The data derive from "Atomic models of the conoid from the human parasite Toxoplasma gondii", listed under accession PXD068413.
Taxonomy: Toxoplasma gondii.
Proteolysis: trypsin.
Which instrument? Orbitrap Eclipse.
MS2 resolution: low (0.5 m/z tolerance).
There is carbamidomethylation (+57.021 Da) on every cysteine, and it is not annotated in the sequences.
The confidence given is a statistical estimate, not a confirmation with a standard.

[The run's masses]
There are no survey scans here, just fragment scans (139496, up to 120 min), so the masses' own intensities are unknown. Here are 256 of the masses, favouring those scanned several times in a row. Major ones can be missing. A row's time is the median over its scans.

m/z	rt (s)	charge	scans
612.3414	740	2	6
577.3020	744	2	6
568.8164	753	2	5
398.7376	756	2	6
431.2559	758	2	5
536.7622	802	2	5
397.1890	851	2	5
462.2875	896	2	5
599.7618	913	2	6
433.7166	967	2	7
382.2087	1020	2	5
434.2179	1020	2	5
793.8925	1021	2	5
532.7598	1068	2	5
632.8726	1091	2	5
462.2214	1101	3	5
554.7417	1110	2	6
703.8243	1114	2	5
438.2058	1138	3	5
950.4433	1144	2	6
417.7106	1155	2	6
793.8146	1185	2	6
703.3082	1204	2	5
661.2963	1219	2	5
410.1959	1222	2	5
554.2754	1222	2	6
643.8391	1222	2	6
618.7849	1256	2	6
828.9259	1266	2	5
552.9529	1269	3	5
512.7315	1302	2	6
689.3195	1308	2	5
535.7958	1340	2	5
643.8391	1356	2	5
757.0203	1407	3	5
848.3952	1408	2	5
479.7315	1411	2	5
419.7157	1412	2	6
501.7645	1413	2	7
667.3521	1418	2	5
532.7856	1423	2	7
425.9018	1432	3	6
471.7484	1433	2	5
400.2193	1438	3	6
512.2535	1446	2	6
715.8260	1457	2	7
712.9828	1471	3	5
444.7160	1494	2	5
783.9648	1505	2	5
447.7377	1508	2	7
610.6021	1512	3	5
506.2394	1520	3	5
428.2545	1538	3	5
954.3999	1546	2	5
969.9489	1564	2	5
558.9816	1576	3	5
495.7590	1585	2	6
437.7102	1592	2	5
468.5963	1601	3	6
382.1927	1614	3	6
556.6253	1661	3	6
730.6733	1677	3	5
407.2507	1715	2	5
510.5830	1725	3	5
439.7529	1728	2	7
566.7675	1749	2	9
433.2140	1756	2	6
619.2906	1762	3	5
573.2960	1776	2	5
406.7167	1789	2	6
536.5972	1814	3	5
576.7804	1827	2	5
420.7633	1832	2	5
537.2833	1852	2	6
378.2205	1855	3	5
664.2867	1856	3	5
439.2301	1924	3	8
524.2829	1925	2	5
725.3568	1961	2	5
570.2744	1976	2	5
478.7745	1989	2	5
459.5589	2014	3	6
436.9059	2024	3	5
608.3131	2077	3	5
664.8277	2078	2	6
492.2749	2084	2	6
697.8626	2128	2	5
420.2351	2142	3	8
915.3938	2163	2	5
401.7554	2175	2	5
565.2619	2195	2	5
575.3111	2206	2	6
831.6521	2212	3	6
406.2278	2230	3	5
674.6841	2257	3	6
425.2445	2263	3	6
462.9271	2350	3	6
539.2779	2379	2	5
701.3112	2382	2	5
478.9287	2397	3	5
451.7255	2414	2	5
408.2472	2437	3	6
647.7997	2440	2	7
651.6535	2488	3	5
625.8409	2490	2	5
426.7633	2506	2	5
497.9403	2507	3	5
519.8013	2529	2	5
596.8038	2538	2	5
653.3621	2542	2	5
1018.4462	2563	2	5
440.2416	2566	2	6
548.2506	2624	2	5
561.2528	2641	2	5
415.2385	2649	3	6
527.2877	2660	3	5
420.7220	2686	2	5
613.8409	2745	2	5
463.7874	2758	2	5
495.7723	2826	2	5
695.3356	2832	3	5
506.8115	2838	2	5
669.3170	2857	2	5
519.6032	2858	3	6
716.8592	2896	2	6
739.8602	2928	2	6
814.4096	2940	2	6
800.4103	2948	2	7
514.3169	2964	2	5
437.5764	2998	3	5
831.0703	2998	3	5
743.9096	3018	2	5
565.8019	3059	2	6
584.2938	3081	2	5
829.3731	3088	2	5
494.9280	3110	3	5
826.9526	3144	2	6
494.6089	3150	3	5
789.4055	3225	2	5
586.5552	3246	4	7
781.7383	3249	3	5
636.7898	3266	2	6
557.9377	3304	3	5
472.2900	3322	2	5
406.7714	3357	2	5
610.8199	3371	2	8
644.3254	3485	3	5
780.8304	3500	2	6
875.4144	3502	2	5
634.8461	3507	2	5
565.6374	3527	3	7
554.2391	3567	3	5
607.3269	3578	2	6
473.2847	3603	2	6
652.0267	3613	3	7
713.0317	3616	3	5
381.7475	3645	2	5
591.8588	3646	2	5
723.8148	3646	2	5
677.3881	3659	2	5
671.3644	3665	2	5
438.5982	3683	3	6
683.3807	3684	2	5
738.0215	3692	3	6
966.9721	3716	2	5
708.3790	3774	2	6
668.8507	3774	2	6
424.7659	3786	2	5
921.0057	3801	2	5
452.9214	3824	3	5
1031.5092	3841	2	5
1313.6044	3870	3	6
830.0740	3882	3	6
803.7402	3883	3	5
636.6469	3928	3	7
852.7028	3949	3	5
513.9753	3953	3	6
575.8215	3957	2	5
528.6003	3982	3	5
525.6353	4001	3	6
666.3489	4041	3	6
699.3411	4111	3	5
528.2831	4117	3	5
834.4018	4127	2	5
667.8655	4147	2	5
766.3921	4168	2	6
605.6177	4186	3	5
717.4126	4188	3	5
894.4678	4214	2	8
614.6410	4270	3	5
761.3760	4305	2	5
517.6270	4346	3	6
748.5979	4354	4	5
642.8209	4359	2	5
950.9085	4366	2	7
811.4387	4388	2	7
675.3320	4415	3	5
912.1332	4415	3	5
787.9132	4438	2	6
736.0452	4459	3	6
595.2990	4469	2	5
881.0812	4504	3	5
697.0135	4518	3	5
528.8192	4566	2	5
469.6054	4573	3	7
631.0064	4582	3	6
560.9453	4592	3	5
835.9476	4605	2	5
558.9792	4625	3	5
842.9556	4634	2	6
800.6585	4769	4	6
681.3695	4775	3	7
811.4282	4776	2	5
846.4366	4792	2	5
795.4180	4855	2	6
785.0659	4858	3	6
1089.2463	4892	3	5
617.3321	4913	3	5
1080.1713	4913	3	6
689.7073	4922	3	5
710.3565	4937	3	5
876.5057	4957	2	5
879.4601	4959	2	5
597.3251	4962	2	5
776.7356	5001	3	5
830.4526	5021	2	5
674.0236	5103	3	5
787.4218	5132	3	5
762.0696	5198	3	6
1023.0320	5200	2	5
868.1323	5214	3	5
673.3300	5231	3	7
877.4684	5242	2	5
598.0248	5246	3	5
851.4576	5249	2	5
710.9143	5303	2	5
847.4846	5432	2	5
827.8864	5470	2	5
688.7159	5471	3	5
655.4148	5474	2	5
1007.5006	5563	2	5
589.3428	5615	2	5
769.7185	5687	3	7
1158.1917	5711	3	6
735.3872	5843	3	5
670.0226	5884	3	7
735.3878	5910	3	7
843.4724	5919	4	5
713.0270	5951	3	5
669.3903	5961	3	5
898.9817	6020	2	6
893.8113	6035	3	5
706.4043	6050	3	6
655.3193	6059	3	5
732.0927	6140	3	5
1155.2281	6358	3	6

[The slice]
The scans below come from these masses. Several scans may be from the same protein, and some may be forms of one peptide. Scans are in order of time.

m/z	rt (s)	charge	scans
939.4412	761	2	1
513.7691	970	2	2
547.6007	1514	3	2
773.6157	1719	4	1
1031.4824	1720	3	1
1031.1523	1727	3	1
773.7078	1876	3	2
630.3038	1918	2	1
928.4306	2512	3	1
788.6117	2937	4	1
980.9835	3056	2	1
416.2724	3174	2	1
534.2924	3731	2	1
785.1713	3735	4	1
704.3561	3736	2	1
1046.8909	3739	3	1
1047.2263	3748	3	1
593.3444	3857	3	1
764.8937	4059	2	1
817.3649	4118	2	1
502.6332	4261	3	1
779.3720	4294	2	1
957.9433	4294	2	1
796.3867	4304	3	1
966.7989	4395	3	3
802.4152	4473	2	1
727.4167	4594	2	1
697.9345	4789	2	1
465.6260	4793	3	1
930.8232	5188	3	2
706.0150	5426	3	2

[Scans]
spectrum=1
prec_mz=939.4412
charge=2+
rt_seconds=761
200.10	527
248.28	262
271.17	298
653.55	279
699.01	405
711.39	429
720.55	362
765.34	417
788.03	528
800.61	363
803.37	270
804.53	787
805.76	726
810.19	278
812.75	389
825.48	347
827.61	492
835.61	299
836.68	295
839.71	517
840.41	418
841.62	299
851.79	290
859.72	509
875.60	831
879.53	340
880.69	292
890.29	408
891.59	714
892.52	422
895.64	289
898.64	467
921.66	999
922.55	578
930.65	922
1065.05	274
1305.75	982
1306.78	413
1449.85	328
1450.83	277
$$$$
What each peak is: 248.28: y2; 1305.75: y12; 653.55: y12^2; 1449.85: y14; 804.53: y16^2; 200.10: b2; 271.17: b3; 930.65: p-18^2; 1306.78: y12+i; 1450.83: y14+i
What it could be:
#1 AQASAGSPSEKEDEATATK, fairly confident

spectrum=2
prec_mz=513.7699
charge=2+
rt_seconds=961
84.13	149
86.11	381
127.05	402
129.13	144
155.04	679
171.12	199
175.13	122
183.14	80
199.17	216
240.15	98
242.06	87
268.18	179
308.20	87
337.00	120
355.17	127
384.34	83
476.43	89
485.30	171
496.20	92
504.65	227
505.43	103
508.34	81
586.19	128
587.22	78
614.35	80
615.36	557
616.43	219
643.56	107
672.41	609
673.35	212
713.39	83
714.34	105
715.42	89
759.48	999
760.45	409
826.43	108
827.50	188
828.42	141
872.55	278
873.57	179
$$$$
What each peak is: 175.13: y1; 615.36: y6; 308.20: y6^2; 672.41: y7; 759.48: y8; 872.55: y9; 485.30: y10^2; 155.04: b2; 268.18: b3; 355.17: b4; 127.05: a2; 240.15: a3; 504.65: p-18^2; 86.11: immonium L/I; 616.43: y6+i; 673.35: y7+i; 760.45: y8+i; 873.57: y9+i
What it could be:
#1 GPLSGPGQTGR, confident

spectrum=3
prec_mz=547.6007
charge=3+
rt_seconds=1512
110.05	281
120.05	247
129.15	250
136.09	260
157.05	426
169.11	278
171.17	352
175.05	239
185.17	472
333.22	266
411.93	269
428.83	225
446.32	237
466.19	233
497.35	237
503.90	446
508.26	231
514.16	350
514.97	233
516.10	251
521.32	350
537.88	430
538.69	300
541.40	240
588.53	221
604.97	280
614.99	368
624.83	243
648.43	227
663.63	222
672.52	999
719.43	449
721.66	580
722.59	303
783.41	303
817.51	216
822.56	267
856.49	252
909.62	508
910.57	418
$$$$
What each peak is: 175.05: y1; 333.22: y3; 648.43: y6; 719.43: y7; 856.49: y8; 428.83: y8^2; 614.99: y12^2; 672.52: y13^2; 721.66: y14^2; 514.16: y15^3; 497.35: b10^2; 157.05: y1-18; 663.63: y13-18^2; 588.53: b12-18^2; 171.17: a2; 110.05: immonium H
What it could be:
#1 TPVDLTTGHAEADGTR, confident

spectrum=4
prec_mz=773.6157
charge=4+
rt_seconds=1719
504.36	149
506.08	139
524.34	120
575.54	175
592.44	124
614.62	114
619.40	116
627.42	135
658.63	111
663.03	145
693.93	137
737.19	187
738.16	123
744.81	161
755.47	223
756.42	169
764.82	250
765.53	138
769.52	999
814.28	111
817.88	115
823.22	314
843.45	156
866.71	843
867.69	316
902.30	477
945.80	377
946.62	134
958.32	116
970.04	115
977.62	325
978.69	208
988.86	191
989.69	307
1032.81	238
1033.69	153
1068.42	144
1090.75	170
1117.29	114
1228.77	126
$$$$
What each peak is: 504.36: y4; 977.62: y9; 1090.75: y10; 614.62: y11^2; 737.19: y14^2; 823.22: y16^2; 866.71: y17^2; 902.30: y18^2; 945.80: y19^2; 1032.81: y21^2; 1068.42: y22^2; 755.47: b7-18; 843.45: b8-17; 988.86: y30^3 or y20^2; 769.52: p-18^4; 978.69: y9+i
What it could be:
#1 QGNEESKSPASSSASGDSSAHISSSVLTQQK, fairly confident

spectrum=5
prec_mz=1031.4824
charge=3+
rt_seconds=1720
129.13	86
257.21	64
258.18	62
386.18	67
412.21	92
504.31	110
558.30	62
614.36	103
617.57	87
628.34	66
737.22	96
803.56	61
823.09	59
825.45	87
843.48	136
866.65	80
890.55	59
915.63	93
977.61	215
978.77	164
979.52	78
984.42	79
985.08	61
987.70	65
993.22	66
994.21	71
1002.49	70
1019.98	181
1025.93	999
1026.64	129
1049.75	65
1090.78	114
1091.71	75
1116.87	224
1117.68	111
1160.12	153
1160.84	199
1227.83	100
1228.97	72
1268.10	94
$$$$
What each peak is: 504.31: y4; 617.57: y5; 803.56: y7; 890.55: y8; 977.61: y9; 1090.78: y10; 1227.83: y11; 614.36: y11^2; 737.22: y14^2; 823.09: y16^2; 866.65: y17^2; 1116.87: y23^2; 1160.12: y24^2; 1268.10: y26^2; 558.30: b5; 257.21: y2-18; 412.21: b4-17; 628.34: b6-17; 843.48: b8-17; 978.77: y9+i; 1091.71: y10+i; 1228.97: y11+i
What it could be:
#1 QGNEESKSPASSSASGDSSAHISSSVLTQQK with an M+1 precursor, tentative

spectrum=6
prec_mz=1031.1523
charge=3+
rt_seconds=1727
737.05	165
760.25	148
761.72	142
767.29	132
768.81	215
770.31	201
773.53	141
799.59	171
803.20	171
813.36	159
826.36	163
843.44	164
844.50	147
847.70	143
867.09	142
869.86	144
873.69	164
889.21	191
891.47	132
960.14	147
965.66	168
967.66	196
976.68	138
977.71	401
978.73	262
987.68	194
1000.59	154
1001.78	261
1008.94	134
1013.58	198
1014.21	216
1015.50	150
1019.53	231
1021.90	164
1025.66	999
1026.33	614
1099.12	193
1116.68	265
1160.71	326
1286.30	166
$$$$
What each peak is: 977.71: y9; 737.05: y14^2; 1116.68: y23^2; 1001.78: b21^2; 978.73: y9+i
What it could be:
#1 QGNEESKSPASSSASGDSSAHISSSVLTQQK, tentative

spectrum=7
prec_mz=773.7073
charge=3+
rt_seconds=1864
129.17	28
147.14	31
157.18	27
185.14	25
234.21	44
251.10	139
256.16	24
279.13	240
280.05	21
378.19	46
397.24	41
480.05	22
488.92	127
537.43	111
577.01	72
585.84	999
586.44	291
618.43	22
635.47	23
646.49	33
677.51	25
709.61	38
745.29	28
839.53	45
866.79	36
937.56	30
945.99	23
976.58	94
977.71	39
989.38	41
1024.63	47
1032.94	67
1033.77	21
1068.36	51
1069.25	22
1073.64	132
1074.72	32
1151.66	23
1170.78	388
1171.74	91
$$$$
What each peak is: 147.14: y1; 1068.36: y22^2; 185.14: b2; 256.16: b3; 1073.64: y10-17; 157.18: a2; 1074.72: y10-17+i
What it could be:
#1 SPASSSASGDSSAHISSSVLTQQK, fairly confident

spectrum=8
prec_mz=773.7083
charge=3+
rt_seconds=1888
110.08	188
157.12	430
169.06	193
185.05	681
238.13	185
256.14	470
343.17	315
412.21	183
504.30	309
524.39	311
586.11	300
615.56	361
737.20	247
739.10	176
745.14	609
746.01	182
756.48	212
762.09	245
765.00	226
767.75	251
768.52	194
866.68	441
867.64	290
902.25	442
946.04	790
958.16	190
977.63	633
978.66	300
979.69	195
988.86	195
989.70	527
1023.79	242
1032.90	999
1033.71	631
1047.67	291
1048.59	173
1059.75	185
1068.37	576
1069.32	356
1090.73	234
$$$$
The same precursor as scan 7 and at about the same time. The peaks in common include that scan's b2, b3 and y22^2.
What each peak is: 504.30: y4; 977.63: y9; 1090.73: y10; 737.20: y14^2; 866.68: y17^2; 902.25: y18^2; 988.86: y20^2; 1032.90: y21^2; 1068.37: y22^2; 185.05: b2; 256.14: b3; 343.17: b4; 615.56: b14^2; 238.13: b3-18; 412.21: b5-18; 157.12: a2; 767.75: p-18^3; 110.08: immonium H; 978.66: y9+i
What it could be:
#1 SPASSSASGDSSAHISSSVLTQQK, fairly confident

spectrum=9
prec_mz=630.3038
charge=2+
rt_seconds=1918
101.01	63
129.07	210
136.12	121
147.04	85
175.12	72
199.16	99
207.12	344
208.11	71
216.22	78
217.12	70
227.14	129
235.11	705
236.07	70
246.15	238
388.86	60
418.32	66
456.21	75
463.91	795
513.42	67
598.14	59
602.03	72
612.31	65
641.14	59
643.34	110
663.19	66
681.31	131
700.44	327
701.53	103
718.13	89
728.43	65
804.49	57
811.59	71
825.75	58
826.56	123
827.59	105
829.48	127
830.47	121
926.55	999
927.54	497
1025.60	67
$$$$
What each peak is: 175.12: y1; 246.15: y2; 418.32: y4; 643.34: y6; 700.44: y7; 829.48: y8; 926.55: y9; 463.91: y9^2; 1025.60: y10; 513.42: y10^2; 235.11: b2; 207.12: a2; 701.53: y7+i; 927.54: y9+i
What it could be:
#1 SFVPEGPQGDAR, confident

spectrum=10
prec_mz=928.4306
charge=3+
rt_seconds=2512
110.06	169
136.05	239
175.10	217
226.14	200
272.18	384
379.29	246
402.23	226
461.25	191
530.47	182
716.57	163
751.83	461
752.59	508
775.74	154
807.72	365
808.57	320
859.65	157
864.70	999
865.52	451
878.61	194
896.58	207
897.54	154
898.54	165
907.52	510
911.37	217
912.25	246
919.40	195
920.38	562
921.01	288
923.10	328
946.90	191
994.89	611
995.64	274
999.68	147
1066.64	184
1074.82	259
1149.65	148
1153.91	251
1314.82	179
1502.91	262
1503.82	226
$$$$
What each peak is: 175.10: y1; 272.18: y2; 1149.65: y9; 1502.91: y12; 751.83: y12^2; 864.70: y14^2; 994.89: y16^2; 1074.82: y17^2; 1153.91: y19^2; 461.25: b4-17; 110.06: immonium H; 136.05: immonium Y; 1503.82: y12+i
What it could be:
#1 QGYESACPYPQPQQHAQQYLHPR, fairly confident

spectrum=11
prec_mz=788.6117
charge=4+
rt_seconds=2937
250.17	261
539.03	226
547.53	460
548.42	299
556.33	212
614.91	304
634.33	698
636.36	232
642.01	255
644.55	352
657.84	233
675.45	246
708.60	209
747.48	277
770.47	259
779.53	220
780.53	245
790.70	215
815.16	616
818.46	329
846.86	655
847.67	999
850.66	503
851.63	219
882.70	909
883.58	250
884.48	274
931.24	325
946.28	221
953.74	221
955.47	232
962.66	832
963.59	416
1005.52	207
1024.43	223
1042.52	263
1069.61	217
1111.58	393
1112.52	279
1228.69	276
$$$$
What each peak is: 634.33: y6; 747.48: y7; 1069.61: y10; 644.55: y12^2; 708.60: y13^2; 818.46: y15^2; 846.86: y16^2; 882.70: y17^2; 962.66: y18^2; 642.01: y18^3; 770.47: b6; 955.47: b8; 1042.52: b9; 1228.69: b11; 614.91: b11^2; 1024.43: b9-18; 1111.58: b10-18; 250.17: a2; 884.48: y8 or b7
What it could be:
#1 NYQVHQNASSVCAGGYQAFGQHLGPTM(ox)GR, confident

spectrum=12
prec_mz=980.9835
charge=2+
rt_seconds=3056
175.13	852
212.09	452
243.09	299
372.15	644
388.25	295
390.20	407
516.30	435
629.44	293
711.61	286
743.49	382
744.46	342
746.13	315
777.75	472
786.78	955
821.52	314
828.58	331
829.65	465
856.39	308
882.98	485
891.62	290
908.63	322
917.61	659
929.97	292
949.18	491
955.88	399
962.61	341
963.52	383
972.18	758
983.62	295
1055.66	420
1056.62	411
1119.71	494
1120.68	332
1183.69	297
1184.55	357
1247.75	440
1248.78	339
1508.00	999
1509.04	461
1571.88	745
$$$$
What each peak is: 175.13: y1; 388.25: y3; 516.30: y4; 629.44: y5; 743.49: y6; 1119.71: y9; 1247.75: y10; 1571.88: y13; 786.78: y13^2; 243.09: b2; 390.20: b3; 372.15: b3-18; 972.18: p-18^2; 1120.68: y9+i; 1248.78: y10+i
What it could be:
#1 ELM(ox)PNLQTM(ox)QNLQNVR, confident

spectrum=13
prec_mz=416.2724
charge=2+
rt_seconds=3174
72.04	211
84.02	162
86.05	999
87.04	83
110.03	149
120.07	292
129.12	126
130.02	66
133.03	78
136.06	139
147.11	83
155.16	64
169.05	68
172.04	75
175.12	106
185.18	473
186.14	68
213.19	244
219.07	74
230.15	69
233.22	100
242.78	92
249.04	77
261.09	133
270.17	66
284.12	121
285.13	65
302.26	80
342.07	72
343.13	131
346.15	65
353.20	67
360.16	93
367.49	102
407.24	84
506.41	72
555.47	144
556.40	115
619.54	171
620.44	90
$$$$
What each peak is: 147.11: y1; 506.41: y4; 619.54: y5; 213.19: b2; 129.12: y1-18; 185.18: a2; 72.04: immonium V; 620.44: y5+i
What it could be:
#1 LVLVM(ox)LK, fairly confident

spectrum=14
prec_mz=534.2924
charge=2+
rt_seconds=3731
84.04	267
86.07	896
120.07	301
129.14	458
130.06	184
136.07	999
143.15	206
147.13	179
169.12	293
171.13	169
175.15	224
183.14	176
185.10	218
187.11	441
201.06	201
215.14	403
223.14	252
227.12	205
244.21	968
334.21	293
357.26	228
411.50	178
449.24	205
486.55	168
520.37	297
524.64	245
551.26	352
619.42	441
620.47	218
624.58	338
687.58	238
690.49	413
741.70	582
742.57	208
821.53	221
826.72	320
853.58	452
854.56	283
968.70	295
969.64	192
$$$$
What each peak is: 147.13: y1; 244.21: y2; 357.26: y3; 520.37: y4; 619.42: y5; 690.49: y6; 853.58: y7; 968.70: y8; 215.14: b2; 449.24: b4; 129.14: y1-18; 227.12: y2-17; 187.11: a2; 86.07: immonium L/I; 136.07: immonium Y; 620.47: y5+i; 854.56: y7+i; 969.64: y8+i
What it could be:
#1 VDYAVYLPK, confident

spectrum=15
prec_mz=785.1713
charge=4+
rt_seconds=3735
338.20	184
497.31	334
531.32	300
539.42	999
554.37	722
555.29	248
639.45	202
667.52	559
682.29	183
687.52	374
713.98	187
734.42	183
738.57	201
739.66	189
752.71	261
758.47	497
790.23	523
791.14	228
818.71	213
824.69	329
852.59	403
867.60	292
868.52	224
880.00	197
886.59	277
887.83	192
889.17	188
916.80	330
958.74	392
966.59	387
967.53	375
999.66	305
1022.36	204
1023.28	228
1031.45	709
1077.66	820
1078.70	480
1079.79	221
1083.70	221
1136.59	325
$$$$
What each peak is: 497.31: y4; 554.37: y5; 667.52: y6; 738.57: y7; 852.59: y8; 1077.66: y10; 539.42: y10^2; 867.60: y25^3; 338.20: b3; 639.45: b6; 790.23: b15^2; 916.80: b18^2; 1031.45: b20^2; 824.69: b24^3; 734.42: b7-18; 1022.36: b20-18^2; 555.29: y5+i; 1078.70: y10+i
What it could be:
#1 LSHSLTIGNSPFRPAPVGTQPQNAIGPPQR, confident

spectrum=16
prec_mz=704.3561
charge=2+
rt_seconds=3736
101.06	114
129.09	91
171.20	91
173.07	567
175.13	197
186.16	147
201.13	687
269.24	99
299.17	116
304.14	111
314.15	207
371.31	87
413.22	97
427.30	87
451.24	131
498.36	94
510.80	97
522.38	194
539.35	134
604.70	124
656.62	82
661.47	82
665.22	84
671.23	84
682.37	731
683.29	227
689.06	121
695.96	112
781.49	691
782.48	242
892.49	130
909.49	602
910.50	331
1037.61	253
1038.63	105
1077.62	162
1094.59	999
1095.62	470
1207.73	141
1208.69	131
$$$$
What each peak is: 175.13: y1; 304.14: y2; 451.24: y3; 522.38: y4; 682.37: y5; 781.49: y6; 909.49: y7; 1037.61: y8; 1094.59: y9; 1207.73: y10; 604.70: y10^2; 201.13: b2; 314.15: b3; 371.31: b4; 665.22: y5-17; 892.49: y7-17; 1077.62: y9-17; 173.07: a2; 683.29: y5+i; 782.48: y6+i; 910.50: y7+i; 1038.63: y8+i; 1095.62: y9+i; 1208.69: y10+i
What it could be:
#1 SLLGQQVCAFER, confident

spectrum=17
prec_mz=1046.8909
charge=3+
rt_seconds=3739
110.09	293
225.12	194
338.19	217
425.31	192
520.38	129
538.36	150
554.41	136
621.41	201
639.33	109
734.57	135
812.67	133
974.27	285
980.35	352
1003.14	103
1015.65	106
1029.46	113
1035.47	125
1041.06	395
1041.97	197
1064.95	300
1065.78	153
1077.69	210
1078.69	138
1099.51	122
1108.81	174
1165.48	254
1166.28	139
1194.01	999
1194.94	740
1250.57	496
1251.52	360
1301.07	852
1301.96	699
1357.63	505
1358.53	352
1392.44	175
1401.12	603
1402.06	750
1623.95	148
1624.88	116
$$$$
What each peak is: 1064.95: y20^2; 1108.81: y21^2; 1165.48: y22^2; 1194.01: y23^2; 1250.57: y24^2; 1301.07: y25^2; 1357.63: y26^2; 1401.12: y27^2; 980.35: y28^3; 338.19: b3; 425.31: b4; 538.36: b5; 639.33: b6; 1099.51: y21-18^2; 1392.44: y27-18^2; 520.38: b5-18; 621.41: b6-18; 734.57: b7-18; 554.41: y5 or b11^2; 1041.06: p-18^3; 110.09: immonium H
What it could be:
#1 LSHSLTIGNSPFRPAPVGTQPQN(deam)AIGPPQR, doubtful
#2 LSHSLTIGNSPFRPAPVGTQ(deam)PQNAIGPPQR, doubtful
#3 LSHSLTIGNSPFRPAPVGTQPQ(deam)NAIGPPQR, doubtful
#4 LSHSLTIGN(deam)SPFRPAPVGTQPQNAIGPPQR, doubtful

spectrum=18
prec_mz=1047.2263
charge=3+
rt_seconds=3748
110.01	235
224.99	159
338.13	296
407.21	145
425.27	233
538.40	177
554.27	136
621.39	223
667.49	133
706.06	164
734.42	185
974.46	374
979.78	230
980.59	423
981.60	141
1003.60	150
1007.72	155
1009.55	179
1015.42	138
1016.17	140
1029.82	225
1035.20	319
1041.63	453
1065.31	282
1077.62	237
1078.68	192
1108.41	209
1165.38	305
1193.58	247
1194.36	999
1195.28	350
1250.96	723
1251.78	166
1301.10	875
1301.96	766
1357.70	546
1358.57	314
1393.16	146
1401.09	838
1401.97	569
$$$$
What each peak is: 554.27: y5; 667.49: y6; 1065.31: y20^2; 1108.41: y21^2; 1165.38: y22^2; 1194.36: y23^2; 1250.96: y24^2; 1301.10: y25^2; 1357.70: y26^2; 1401.09: y27^2; 980.59: y28^3; 1009.55: y29^3; 338.13: b3; 425.27: b4; 538.40: b5; 706.06: b13^2; 1007.72: y19-18^2; 407.21: b4-18; 621.39: b6-18; 734.42: b7-18; 110.01: immonium H
What it could be:
#1 LSHSLTIGNSPFRPAPVGTQPQN(deam)AIGPPQR with an M+1 precursor, doubtful
#2 LSHSLTIGNSPFRPAPVGTQPQNAIGPPQR with an M+2 precursor, doubtful
#3 LSHSLTIGNSPFRPAPVGTQPQ(deam)NAIGPPQR with an M+1 precursor, doubtful
#4 LSHSLTIGNSPFRPAPVGTQ(deam)PQNAIGPPQR with an M+1 precursor, doubtful

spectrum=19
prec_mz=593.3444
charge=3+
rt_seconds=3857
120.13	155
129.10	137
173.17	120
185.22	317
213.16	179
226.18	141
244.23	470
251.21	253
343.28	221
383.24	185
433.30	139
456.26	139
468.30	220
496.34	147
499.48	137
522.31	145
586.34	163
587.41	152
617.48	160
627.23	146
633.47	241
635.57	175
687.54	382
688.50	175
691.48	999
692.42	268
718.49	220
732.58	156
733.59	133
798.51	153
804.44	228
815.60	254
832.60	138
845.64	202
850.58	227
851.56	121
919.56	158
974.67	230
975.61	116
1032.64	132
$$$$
What each peak is: 244.23: y2; 343.28: y3; 499.48: y5; 586.34: y6; 687.54: y7; 815.60: y8; 251.21: b2; 635.57: b6; 850.58: b8; 129.10: y1-18; 226.18: y2-18; 798.51: y8-17; 617.48: b6-18; 718.49: b14^2 or b7-18; 688.50: y7+i; 851.56: b8+i
What it could be:
#1 LHIASITNLQTSGVVPK, confident

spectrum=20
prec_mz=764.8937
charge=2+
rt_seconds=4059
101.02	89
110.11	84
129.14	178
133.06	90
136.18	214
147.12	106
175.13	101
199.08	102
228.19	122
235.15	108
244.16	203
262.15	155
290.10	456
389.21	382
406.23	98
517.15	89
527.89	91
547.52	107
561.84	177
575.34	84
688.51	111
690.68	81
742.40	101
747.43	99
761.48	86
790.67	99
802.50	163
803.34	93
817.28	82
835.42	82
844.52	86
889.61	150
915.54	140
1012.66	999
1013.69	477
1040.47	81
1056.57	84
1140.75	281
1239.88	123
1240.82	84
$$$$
What each peak is: 175.13: y1; 575.34: y5; 688.51: y6; 802.50: y7; 915.54: y8; 1012.66: y9; 1140.75: y10; 1239.88: y11; 290.10: b2; 389.21: b3; 517.15: b4; 561.84: y10-18^2; 133.06: a1; 262.15: a2; 803.34: y7+i; 1013.69: y9+i; 1240.82: y11+i
What it could be:
#1 CEVQPLNISAIER, tentative
#2 CEVQPLNLSAIER, tentative

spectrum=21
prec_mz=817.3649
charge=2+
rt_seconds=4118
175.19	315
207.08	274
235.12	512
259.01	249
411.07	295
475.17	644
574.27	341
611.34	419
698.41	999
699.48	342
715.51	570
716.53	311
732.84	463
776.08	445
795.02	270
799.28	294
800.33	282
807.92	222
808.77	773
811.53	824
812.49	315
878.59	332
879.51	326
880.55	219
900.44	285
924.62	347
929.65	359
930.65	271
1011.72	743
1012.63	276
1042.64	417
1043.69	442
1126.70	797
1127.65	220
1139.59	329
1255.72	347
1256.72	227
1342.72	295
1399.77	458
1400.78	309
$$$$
What each peak is: 175.19: y1; 611.34: y4; 698.41: y5; 811.53: y6; 924.62: y7; 1011.72: y8; 1126.70: y9; 1255.72: y10; 1342.72: y11; 1399.77: y12; 235.12: b2; 207.08: a2; 808.77: p-18^2; 699.48: y5+i; 812.49: y6+i; 1012.63: y8+i; 1127.65: y9+i; 1256.72: y10+i; 1400.78: y12+i
What it could be:
#1 M(ox)SGSEDSLLSCYIR, confident

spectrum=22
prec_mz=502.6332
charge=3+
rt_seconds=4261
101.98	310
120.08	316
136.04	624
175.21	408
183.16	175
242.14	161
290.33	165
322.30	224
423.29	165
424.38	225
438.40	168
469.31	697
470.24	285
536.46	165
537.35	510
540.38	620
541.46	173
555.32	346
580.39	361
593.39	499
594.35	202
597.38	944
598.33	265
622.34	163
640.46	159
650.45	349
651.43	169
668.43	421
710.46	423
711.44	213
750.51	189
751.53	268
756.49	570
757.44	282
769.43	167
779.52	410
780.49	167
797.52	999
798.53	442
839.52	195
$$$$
What each peak is: 175.21: y1; 322.30: y2; 423.29: y3; 536.46: y4; 593.39: y5; 756.49: y6; 540.38: b5; 750.51: b7; 424.38: b4-17; 120.08: immonium F; 136.04: immonium Y; 541.46: b5+i; 594.35: y5+i; 757.44: y6+i
What it could be:
#1 KVVNVPIYGLTFR, confident

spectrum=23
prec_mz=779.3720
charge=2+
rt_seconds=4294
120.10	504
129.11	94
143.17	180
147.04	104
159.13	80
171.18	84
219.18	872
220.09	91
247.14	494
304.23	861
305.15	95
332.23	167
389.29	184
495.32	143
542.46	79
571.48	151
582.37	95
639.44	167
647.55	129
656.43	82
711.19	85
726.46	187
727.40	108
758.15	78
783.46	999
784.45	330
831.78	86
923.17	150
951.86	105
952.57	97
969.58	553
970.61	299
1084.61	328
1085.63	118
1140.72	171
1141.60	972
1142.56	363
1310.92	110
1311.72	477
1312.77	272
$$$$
What each peak is: none made
What it could be: no reliable match

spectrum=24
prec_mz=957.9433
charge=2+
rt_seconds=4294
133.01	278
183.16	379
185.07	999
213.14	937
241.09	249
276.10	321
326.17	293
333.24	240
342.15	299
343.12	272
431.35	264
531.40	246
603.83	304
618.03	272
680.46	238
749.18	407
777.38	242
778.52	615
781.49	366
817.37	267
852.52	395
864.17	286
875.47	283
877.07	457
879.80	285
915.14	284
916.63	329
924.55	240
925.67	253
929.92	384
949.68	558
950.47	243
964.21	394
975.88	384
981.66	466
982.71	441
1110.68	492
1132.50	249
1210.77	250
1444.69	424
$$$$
What each peak is: 333.24: y2; 680.46: y5; 781.49: y6; 852.52: y7; 981.66: y8; 1110.68: y9; 1444.69: y12; 213.14: b2; 342.15: b3; 185.07: a2; 777.38: a7
What it could be:
#1 VLEEGNYEEATSM(ox)LWK, confident

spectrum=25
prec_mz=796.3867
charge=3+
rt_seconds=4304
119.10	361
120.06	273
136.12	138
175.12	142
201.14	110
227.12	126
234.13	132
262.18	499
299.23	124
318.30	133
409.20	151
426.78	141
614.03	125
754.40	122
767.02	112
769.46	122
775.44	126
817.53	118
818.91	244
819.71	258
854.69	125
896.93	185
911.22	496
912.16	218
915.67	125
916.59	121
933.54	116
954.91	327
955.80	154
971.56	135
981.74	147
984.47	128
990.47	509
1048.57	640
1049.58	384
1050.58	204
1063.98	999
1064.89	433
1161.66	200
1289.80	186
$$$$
What each peak is: 175.12: y1; 1048.57: y9; 1161.66: y10; 1289.80: y11; 818.91: y14^2; 911.22: y16^2; 954.91: y17^2; 990.47: y18^2; 1063.98: y19^2; 262.18: b2; 409.20: b3; 614.03: b11^2; 234.13: a2; 933.54: y8-18 or b17-18^2; 136.12: immonium Y; 1049.58: y9+i
What it could be:
#1 TCFASPSPHLQLPYVNAEEAR, fairly confident

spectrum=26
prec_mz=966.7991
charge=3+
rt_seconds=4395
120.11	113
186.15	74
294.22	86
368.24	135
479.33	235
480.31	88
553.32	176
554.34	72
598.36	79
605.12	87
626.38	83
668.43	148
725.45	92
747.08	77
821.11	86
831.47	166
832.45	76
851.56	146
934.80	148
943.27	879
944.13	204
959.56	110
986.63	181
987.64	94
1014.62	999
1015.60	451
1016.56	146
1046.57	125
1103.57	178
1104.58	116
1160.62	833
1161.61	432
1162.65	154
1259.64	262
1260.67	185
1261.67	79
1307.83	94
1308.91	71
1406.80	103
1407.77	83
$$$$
What each peak is: 553.32: y5; 668.43: y6; 831.47: y7; 959.56: y8; 1046.57: y9; 1103.57: y10; 1160.62: y11; 1259.64: y12; 1406.80: y13; 943.27: y18^2; 851.56: b9; 1014.62: b10; 605.12: b12^2; 1307.83: b13; 747.08: b15^2; 986.63: a10; 120.11: immonium F; 554.34: y5+i; 832.45: y7+i; 1015.60: b10+i; 1104.58: y10+i; 1161.61: y11+i; 1260.67: y12+i; 1308.91: b13+i; 1407.77: y13+i
What it could be:
#1 AAQTALTHGYPPVGQFVGGSQYDFSGSR, fairly confident

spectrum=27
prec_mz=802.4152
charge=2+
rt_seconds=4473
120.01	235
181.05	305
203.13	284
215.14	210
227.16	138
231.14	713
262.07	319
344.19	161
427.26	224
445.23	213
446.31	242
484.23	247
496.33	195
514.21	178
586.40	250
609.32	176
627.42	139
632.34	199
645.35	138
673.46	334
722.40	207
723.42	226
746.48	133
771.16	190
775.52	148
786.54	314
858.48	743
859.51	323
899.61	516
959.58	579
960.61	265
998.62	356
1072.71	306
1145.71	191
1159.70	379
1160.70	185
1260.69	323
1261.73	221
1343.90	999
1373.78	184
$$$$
What each peak is: 446.31: y4; 632.34: y5; 858.48: y7; 959.58: y8; 1072.71: y9; 1159.70: y10; 1260.69: y11; 1373.78: y12; 231.14: b2; 344.19: b3; 445.23: b4; 645.35: b6; 746.48: b7; 427.26: b4-18; 514.21: b5-18; 627.42: b6-18; 203.13: a2; 859.51: y7+i; 960.61: y8+i; 1160.70: y10+i; 1261.73: y11+i
What it could be:
#1 TELTSLTPEWAVEK, confident

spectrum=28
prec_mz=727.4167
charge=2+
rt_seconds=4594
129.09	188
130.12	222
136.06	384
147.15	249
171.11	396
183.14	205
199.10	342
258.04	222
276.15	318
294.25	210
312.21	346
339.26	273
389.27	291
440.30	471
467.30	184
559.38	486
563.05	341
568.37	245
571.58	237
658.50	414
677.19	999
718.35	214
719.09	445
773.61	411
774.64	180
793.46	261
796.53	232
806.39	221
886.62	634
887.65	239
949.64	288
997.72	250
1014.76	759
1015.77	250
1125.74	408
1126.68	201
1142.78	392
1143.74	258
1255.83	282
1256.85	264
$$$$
What each peak is: 147.15: y1; 276.15: y2; 389.27: y3; 559.38: y5; 658.50: y6; 773.61: y7; 886.62: y8; 1014.76: y9; 1142.78: y10; 1255.83: y11; 677.19: y12^2; 199.10: b2; 312.21: b3; 440.30: b4; 568.37: b5; 796.53: b7; 129.09: y1-18; 130.12: y1-17; 294.25: b3-18; 171.11: a2; 718.35: p-18^2; 774.64: y7+i; 887.65: y8+i; 1015.77: y9+i; 1143.74: y10+i; 1256.85: y11+i
What it could be:
#1 TPLQQIDVGLLEK, confident

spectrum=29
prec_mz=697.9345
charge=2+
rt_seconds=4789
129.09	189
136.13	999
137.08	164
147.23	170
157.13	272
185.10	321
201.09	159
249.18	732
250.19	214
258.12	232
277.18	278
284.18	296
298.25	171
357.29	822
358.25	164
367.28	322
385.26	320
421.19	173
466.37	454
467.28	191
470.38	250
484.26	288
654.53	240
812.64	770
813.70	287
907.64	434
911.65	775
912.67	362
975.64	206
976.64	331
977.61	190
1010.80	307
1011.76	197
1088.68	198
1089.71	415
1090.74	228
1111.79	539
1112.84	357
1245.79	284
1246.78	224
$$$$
What each peak is: 147.23: y1; 357.29: y3; 470.38: y4; 654.53: y6; 812.64: y8; 911.65: y9; 1010.80: y10; 1111.79: y11; 185.10: b2; 284.18: b3; 385.26: b4; 484.26: b5; 129.09: y1-18; 367.28: b4-18; 466.37: b5-18; 907.64: b10-18; 157.13: a2; 358.25: y3+i; 467.28: b5-18+i; 813.70: y8+i; 912.67: y9+i; 1011.76: y10+i; 1112.84: y11+i
What it could be:
#1 SPVTVVGTAILPLK, confident

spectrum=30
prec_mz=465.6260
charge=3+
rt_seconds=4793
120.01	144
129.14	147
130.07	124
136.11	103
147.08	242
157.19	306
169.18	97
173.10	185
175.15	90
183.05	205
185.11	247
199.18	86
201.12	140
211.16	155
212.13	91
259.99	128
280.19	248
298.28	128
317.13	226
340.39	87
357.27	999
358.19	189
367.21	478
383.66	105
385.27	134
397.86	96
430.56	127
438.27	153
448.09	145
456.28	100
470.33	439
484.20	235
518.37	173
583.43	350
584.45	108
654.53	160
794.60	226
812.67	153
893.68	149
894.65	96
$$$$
The same neutral mass as scan 29, at another charge and at about the same time. Recurring here: that scan's b2, b4, b5, y1, y3 and y4.
What each peak is: 147.08: y1; 259.99: y2; 357.27: y3; 470.33: y4; 185.11: b2; 385.27: b4; 484.20: b5; 129.14: y1-18; 367.21: b4-18; 157.19: a2; 397.86: b9-18^2 or y8-18^2; 456.28: y9^2 or a5; 583.43: y5 or b6; 654.53: y6 or y13^2; 812.67: y8 or b9; 358.19: y3+i
What it could be:
#1 SPVTVVGTAILPLK, confident

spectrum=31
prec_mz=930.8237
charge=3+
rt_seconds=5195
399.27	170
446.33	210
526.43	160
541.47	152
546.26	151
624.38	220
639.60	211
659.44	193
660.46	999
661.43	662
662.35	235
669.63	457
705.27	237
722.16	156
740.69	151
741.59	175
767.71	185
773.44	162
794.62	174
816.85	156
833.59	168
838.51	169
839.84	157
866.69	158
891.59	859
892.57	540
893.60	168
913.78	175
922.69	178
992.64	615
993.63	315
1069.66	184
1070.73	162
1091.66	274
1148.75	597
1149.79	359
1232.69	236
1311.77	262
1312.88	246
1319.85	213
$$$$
What each peak is: 624.38: y5; 794.62: y7; 891.59: y8; 446.33: y8^2; 992.64: y9; 1091.66: y10; 1148.75: y11; 1311.77: y12; 526.43: b5; 639.60: b6; 838.51: b9; 669.63: b15^2; 705.27: b16^2; 740.69: b17^2; 1319.85: b15-18; 660.46: b15-18^2; 892.57: y8+i; 993.63: y9+i; 1149.79: y11+i; 1312.88: y12+i
What it could be:
#1 GVLQQLGAASVGANAAAYGVTPAVYASQR, fairly confident

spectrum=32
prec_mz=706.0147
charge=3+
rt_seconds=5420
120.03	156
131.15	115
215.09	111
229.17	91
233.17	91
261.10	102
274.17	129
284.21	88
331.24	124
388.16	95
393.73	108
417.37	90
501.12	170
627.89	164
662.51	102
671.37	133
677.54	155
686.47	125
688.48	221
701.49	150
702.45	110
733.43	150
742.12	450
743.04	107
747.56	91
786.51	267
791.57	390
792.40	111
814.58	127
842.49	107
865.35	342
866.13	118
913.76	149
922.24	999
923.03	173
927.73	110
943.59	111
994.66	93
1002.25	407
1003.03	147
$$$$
What each peak is: 331.24: y2; 688.48: y5; 627.89: y10^2; 677.54: y11^2; 742.12: y12^2; 791.57: y13^2; 865.35: y14^2; 922.24: y15^2; 1002.25: y16^2; 274.17: b2; 388.16: b3; 671.37: y5-17; 120.03: immonium F
What it could be:
#1 ICNFVEVFNAYAELDRR, confident

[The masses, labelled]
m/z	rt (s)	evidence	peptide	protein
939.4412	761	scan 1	AQASAGSPSEKEDEATATK	VMA21-like domain protein (A0A125YXH9)
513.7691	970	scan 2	GPLSGPGQTGR	Filamin/ABP280 repeat-containing protein (S8F1N8)
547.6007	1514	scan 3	TPVDLTTGHAEADGTR	Filamin/ABP280 repeat-containing protein (S8F1N8)
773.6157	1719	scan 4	QGNEESKSPASSSASGDSSAHISSSVLTQQK	VMA21-like domain protein (A0A125YXH9)
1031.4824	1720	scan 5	QGNEESKSPASSSASGDSSAHISSSVLTQQK with an M+1 precursor (only a guess)	VMA21-like domain protein (A0A125YXH9), if the peptide is right
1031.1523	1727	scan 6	QGNEESKSPASSSASGDSSAHISSSVLTQQK (uncertain)	VMA21-like domain protein (A0A125YXH9), if the peptide is right
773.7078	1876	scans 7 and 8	SPASSSASGDSSAHISSSVLTQQK	VMA21-like domain protein (A0A125YXH9)
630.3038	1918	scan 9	SFVPEGPQGDAR	Filamin/ABP280 repeat-containing protein (S8F1N8)
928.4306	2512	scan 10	QGYESACPYPQPQQHAQQYLHPR	Helicase associated domain (Ha2) protein (A0A125YMN8)
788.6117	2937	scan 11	NYQVHQNASSVCAGGYQAFGQHLGPTM(ox)GR	Helicase associated domain (Ha2) protein (A0A125YMN8)
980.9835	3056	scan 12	ELM(ox)PNLQTM(ox)QNLQNVR	Helicase associated domain (Ha2) protein (A0A125YMN8)
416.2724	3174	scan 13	LVLVM(ox)LK	VMA21-like domain protein (A0A125YXH9)
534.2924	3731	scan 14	VDYAVYLPK	Filamin/ABP280 repeat-containing protein (S8F1N8)
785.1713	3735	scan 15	LSHSLTIGNSPFRPAPVGTQPQNAIGPPQR	Filamin/ABP280 repeat-containing protein (S8F1N8)
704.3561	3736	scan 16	SLLGQQVCAFER	Filamin/ABP280 repeat-containing protein (S8F1N8)
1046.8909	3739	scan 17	LSHSLTIGNSPFRPAPVGTQPQN(deam)AIGPPQR (uncertain)	Filamin/ABP280 repeat-containing protein (S8F1N8)
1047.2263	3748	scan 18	LSHSLTIGNSPFRPAPVGTQPQN(deam)AIGPPQR with an M+1 precursor (uncertain)	Filamin/ABP280 repeat-containing protein (S8F1N8)
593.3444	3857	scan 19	LHIASITNLQTSGVVPK	Filamin/ABP280 repeat-containing protein (S8F1N8)
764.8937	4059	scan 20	CEVQPLNISAIER (I or L uncertain)	Filamin/ABP280 repeat-containing protein (S8F1N8)
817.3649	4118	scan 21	M(ox)SGSEDSLLSCYIR	Filamin/ABP280 repeat-containing protein (S8F1N8)
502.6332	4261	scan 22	KVVNVPIYGLTFR	Filamin/ABP280 repeat-containing protein (S8F1N8)
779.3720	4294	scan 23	not assigned	-
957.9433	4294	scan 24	VLEEGNYEEATSM(ox)LWK	Filamin/ABP280 repeat-containing protein (S8F1N8)
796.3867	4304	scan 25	TCFASPSPHLQLPYVNAEEAR	Filamin/ABP280 repeat-containing protein (S8F1N8)
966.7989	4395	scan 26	AAQTALTHGYPPVGQFVGGSQYDFSGSR	Helicase associated domain (Ha2) protein (A0A125YMN8)
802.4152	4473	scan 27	TELTSLTPEWAVEK	Filamin/ABP280 repeat-containing protein (S8F1N8)
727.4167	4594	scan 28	TPLQQIDVGLLEK	Filamin/ABP280 repeat-containing protein (S8F1N8)
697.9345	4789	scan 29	SPVTVVGTAILPLK	Filamin/ABP280 repeat-containing protein (S8F1N8)
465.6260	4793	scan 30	SPVTVVGTAILPLK	Filamin/ABP280 repeat-containing protein (S8F1N8)
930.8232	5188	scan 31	GVLQQLGAASVGANAAAYGVTPAVYASQR	Helicase associated domain (Ha2) protein (A0A125YMN8)
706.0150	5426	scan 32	ICNFVEVFNAYAELDRR	Filamin/ABP280 repeat-containing protein (S8F1N8)

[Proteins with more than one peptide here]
- Scans 1, 4, 7, 8 and 13: 4 peptides of VMA21-like domain protein (TGME49_279340, A0A125YXH9). These scans cover residues 20-50, 106-112 and 164-182 of its 185 residues. Scans 5 and 6 may belong here too.
- Scans 2, 3, 9, 14, 15, 16, 17, 18, 19, 20, 21, 22, 24, 25, 27, 28, 29, 30 and 32: 16 peptides of Filamin/ABP280 repeat-containing protein (TGME49_271780, S8F1N8). These scans cover residues 731-746, 804-820, 979-1008, 1015-1028, 1191-1203, 1239-1265, 1332-1342, 1395-1406, 1670-1683, 1741-1761, 1838-1859 and 1916-1960 of its 2777 residues.
- Scans 10, 11, 12, 26 and 31: 5 peptides of Helicase associated domain (Ha2) protein (TGME49_318440, A0A125YMN8). These scans cover residues 2049-2157 and 2211-2226 of its 2234 residues.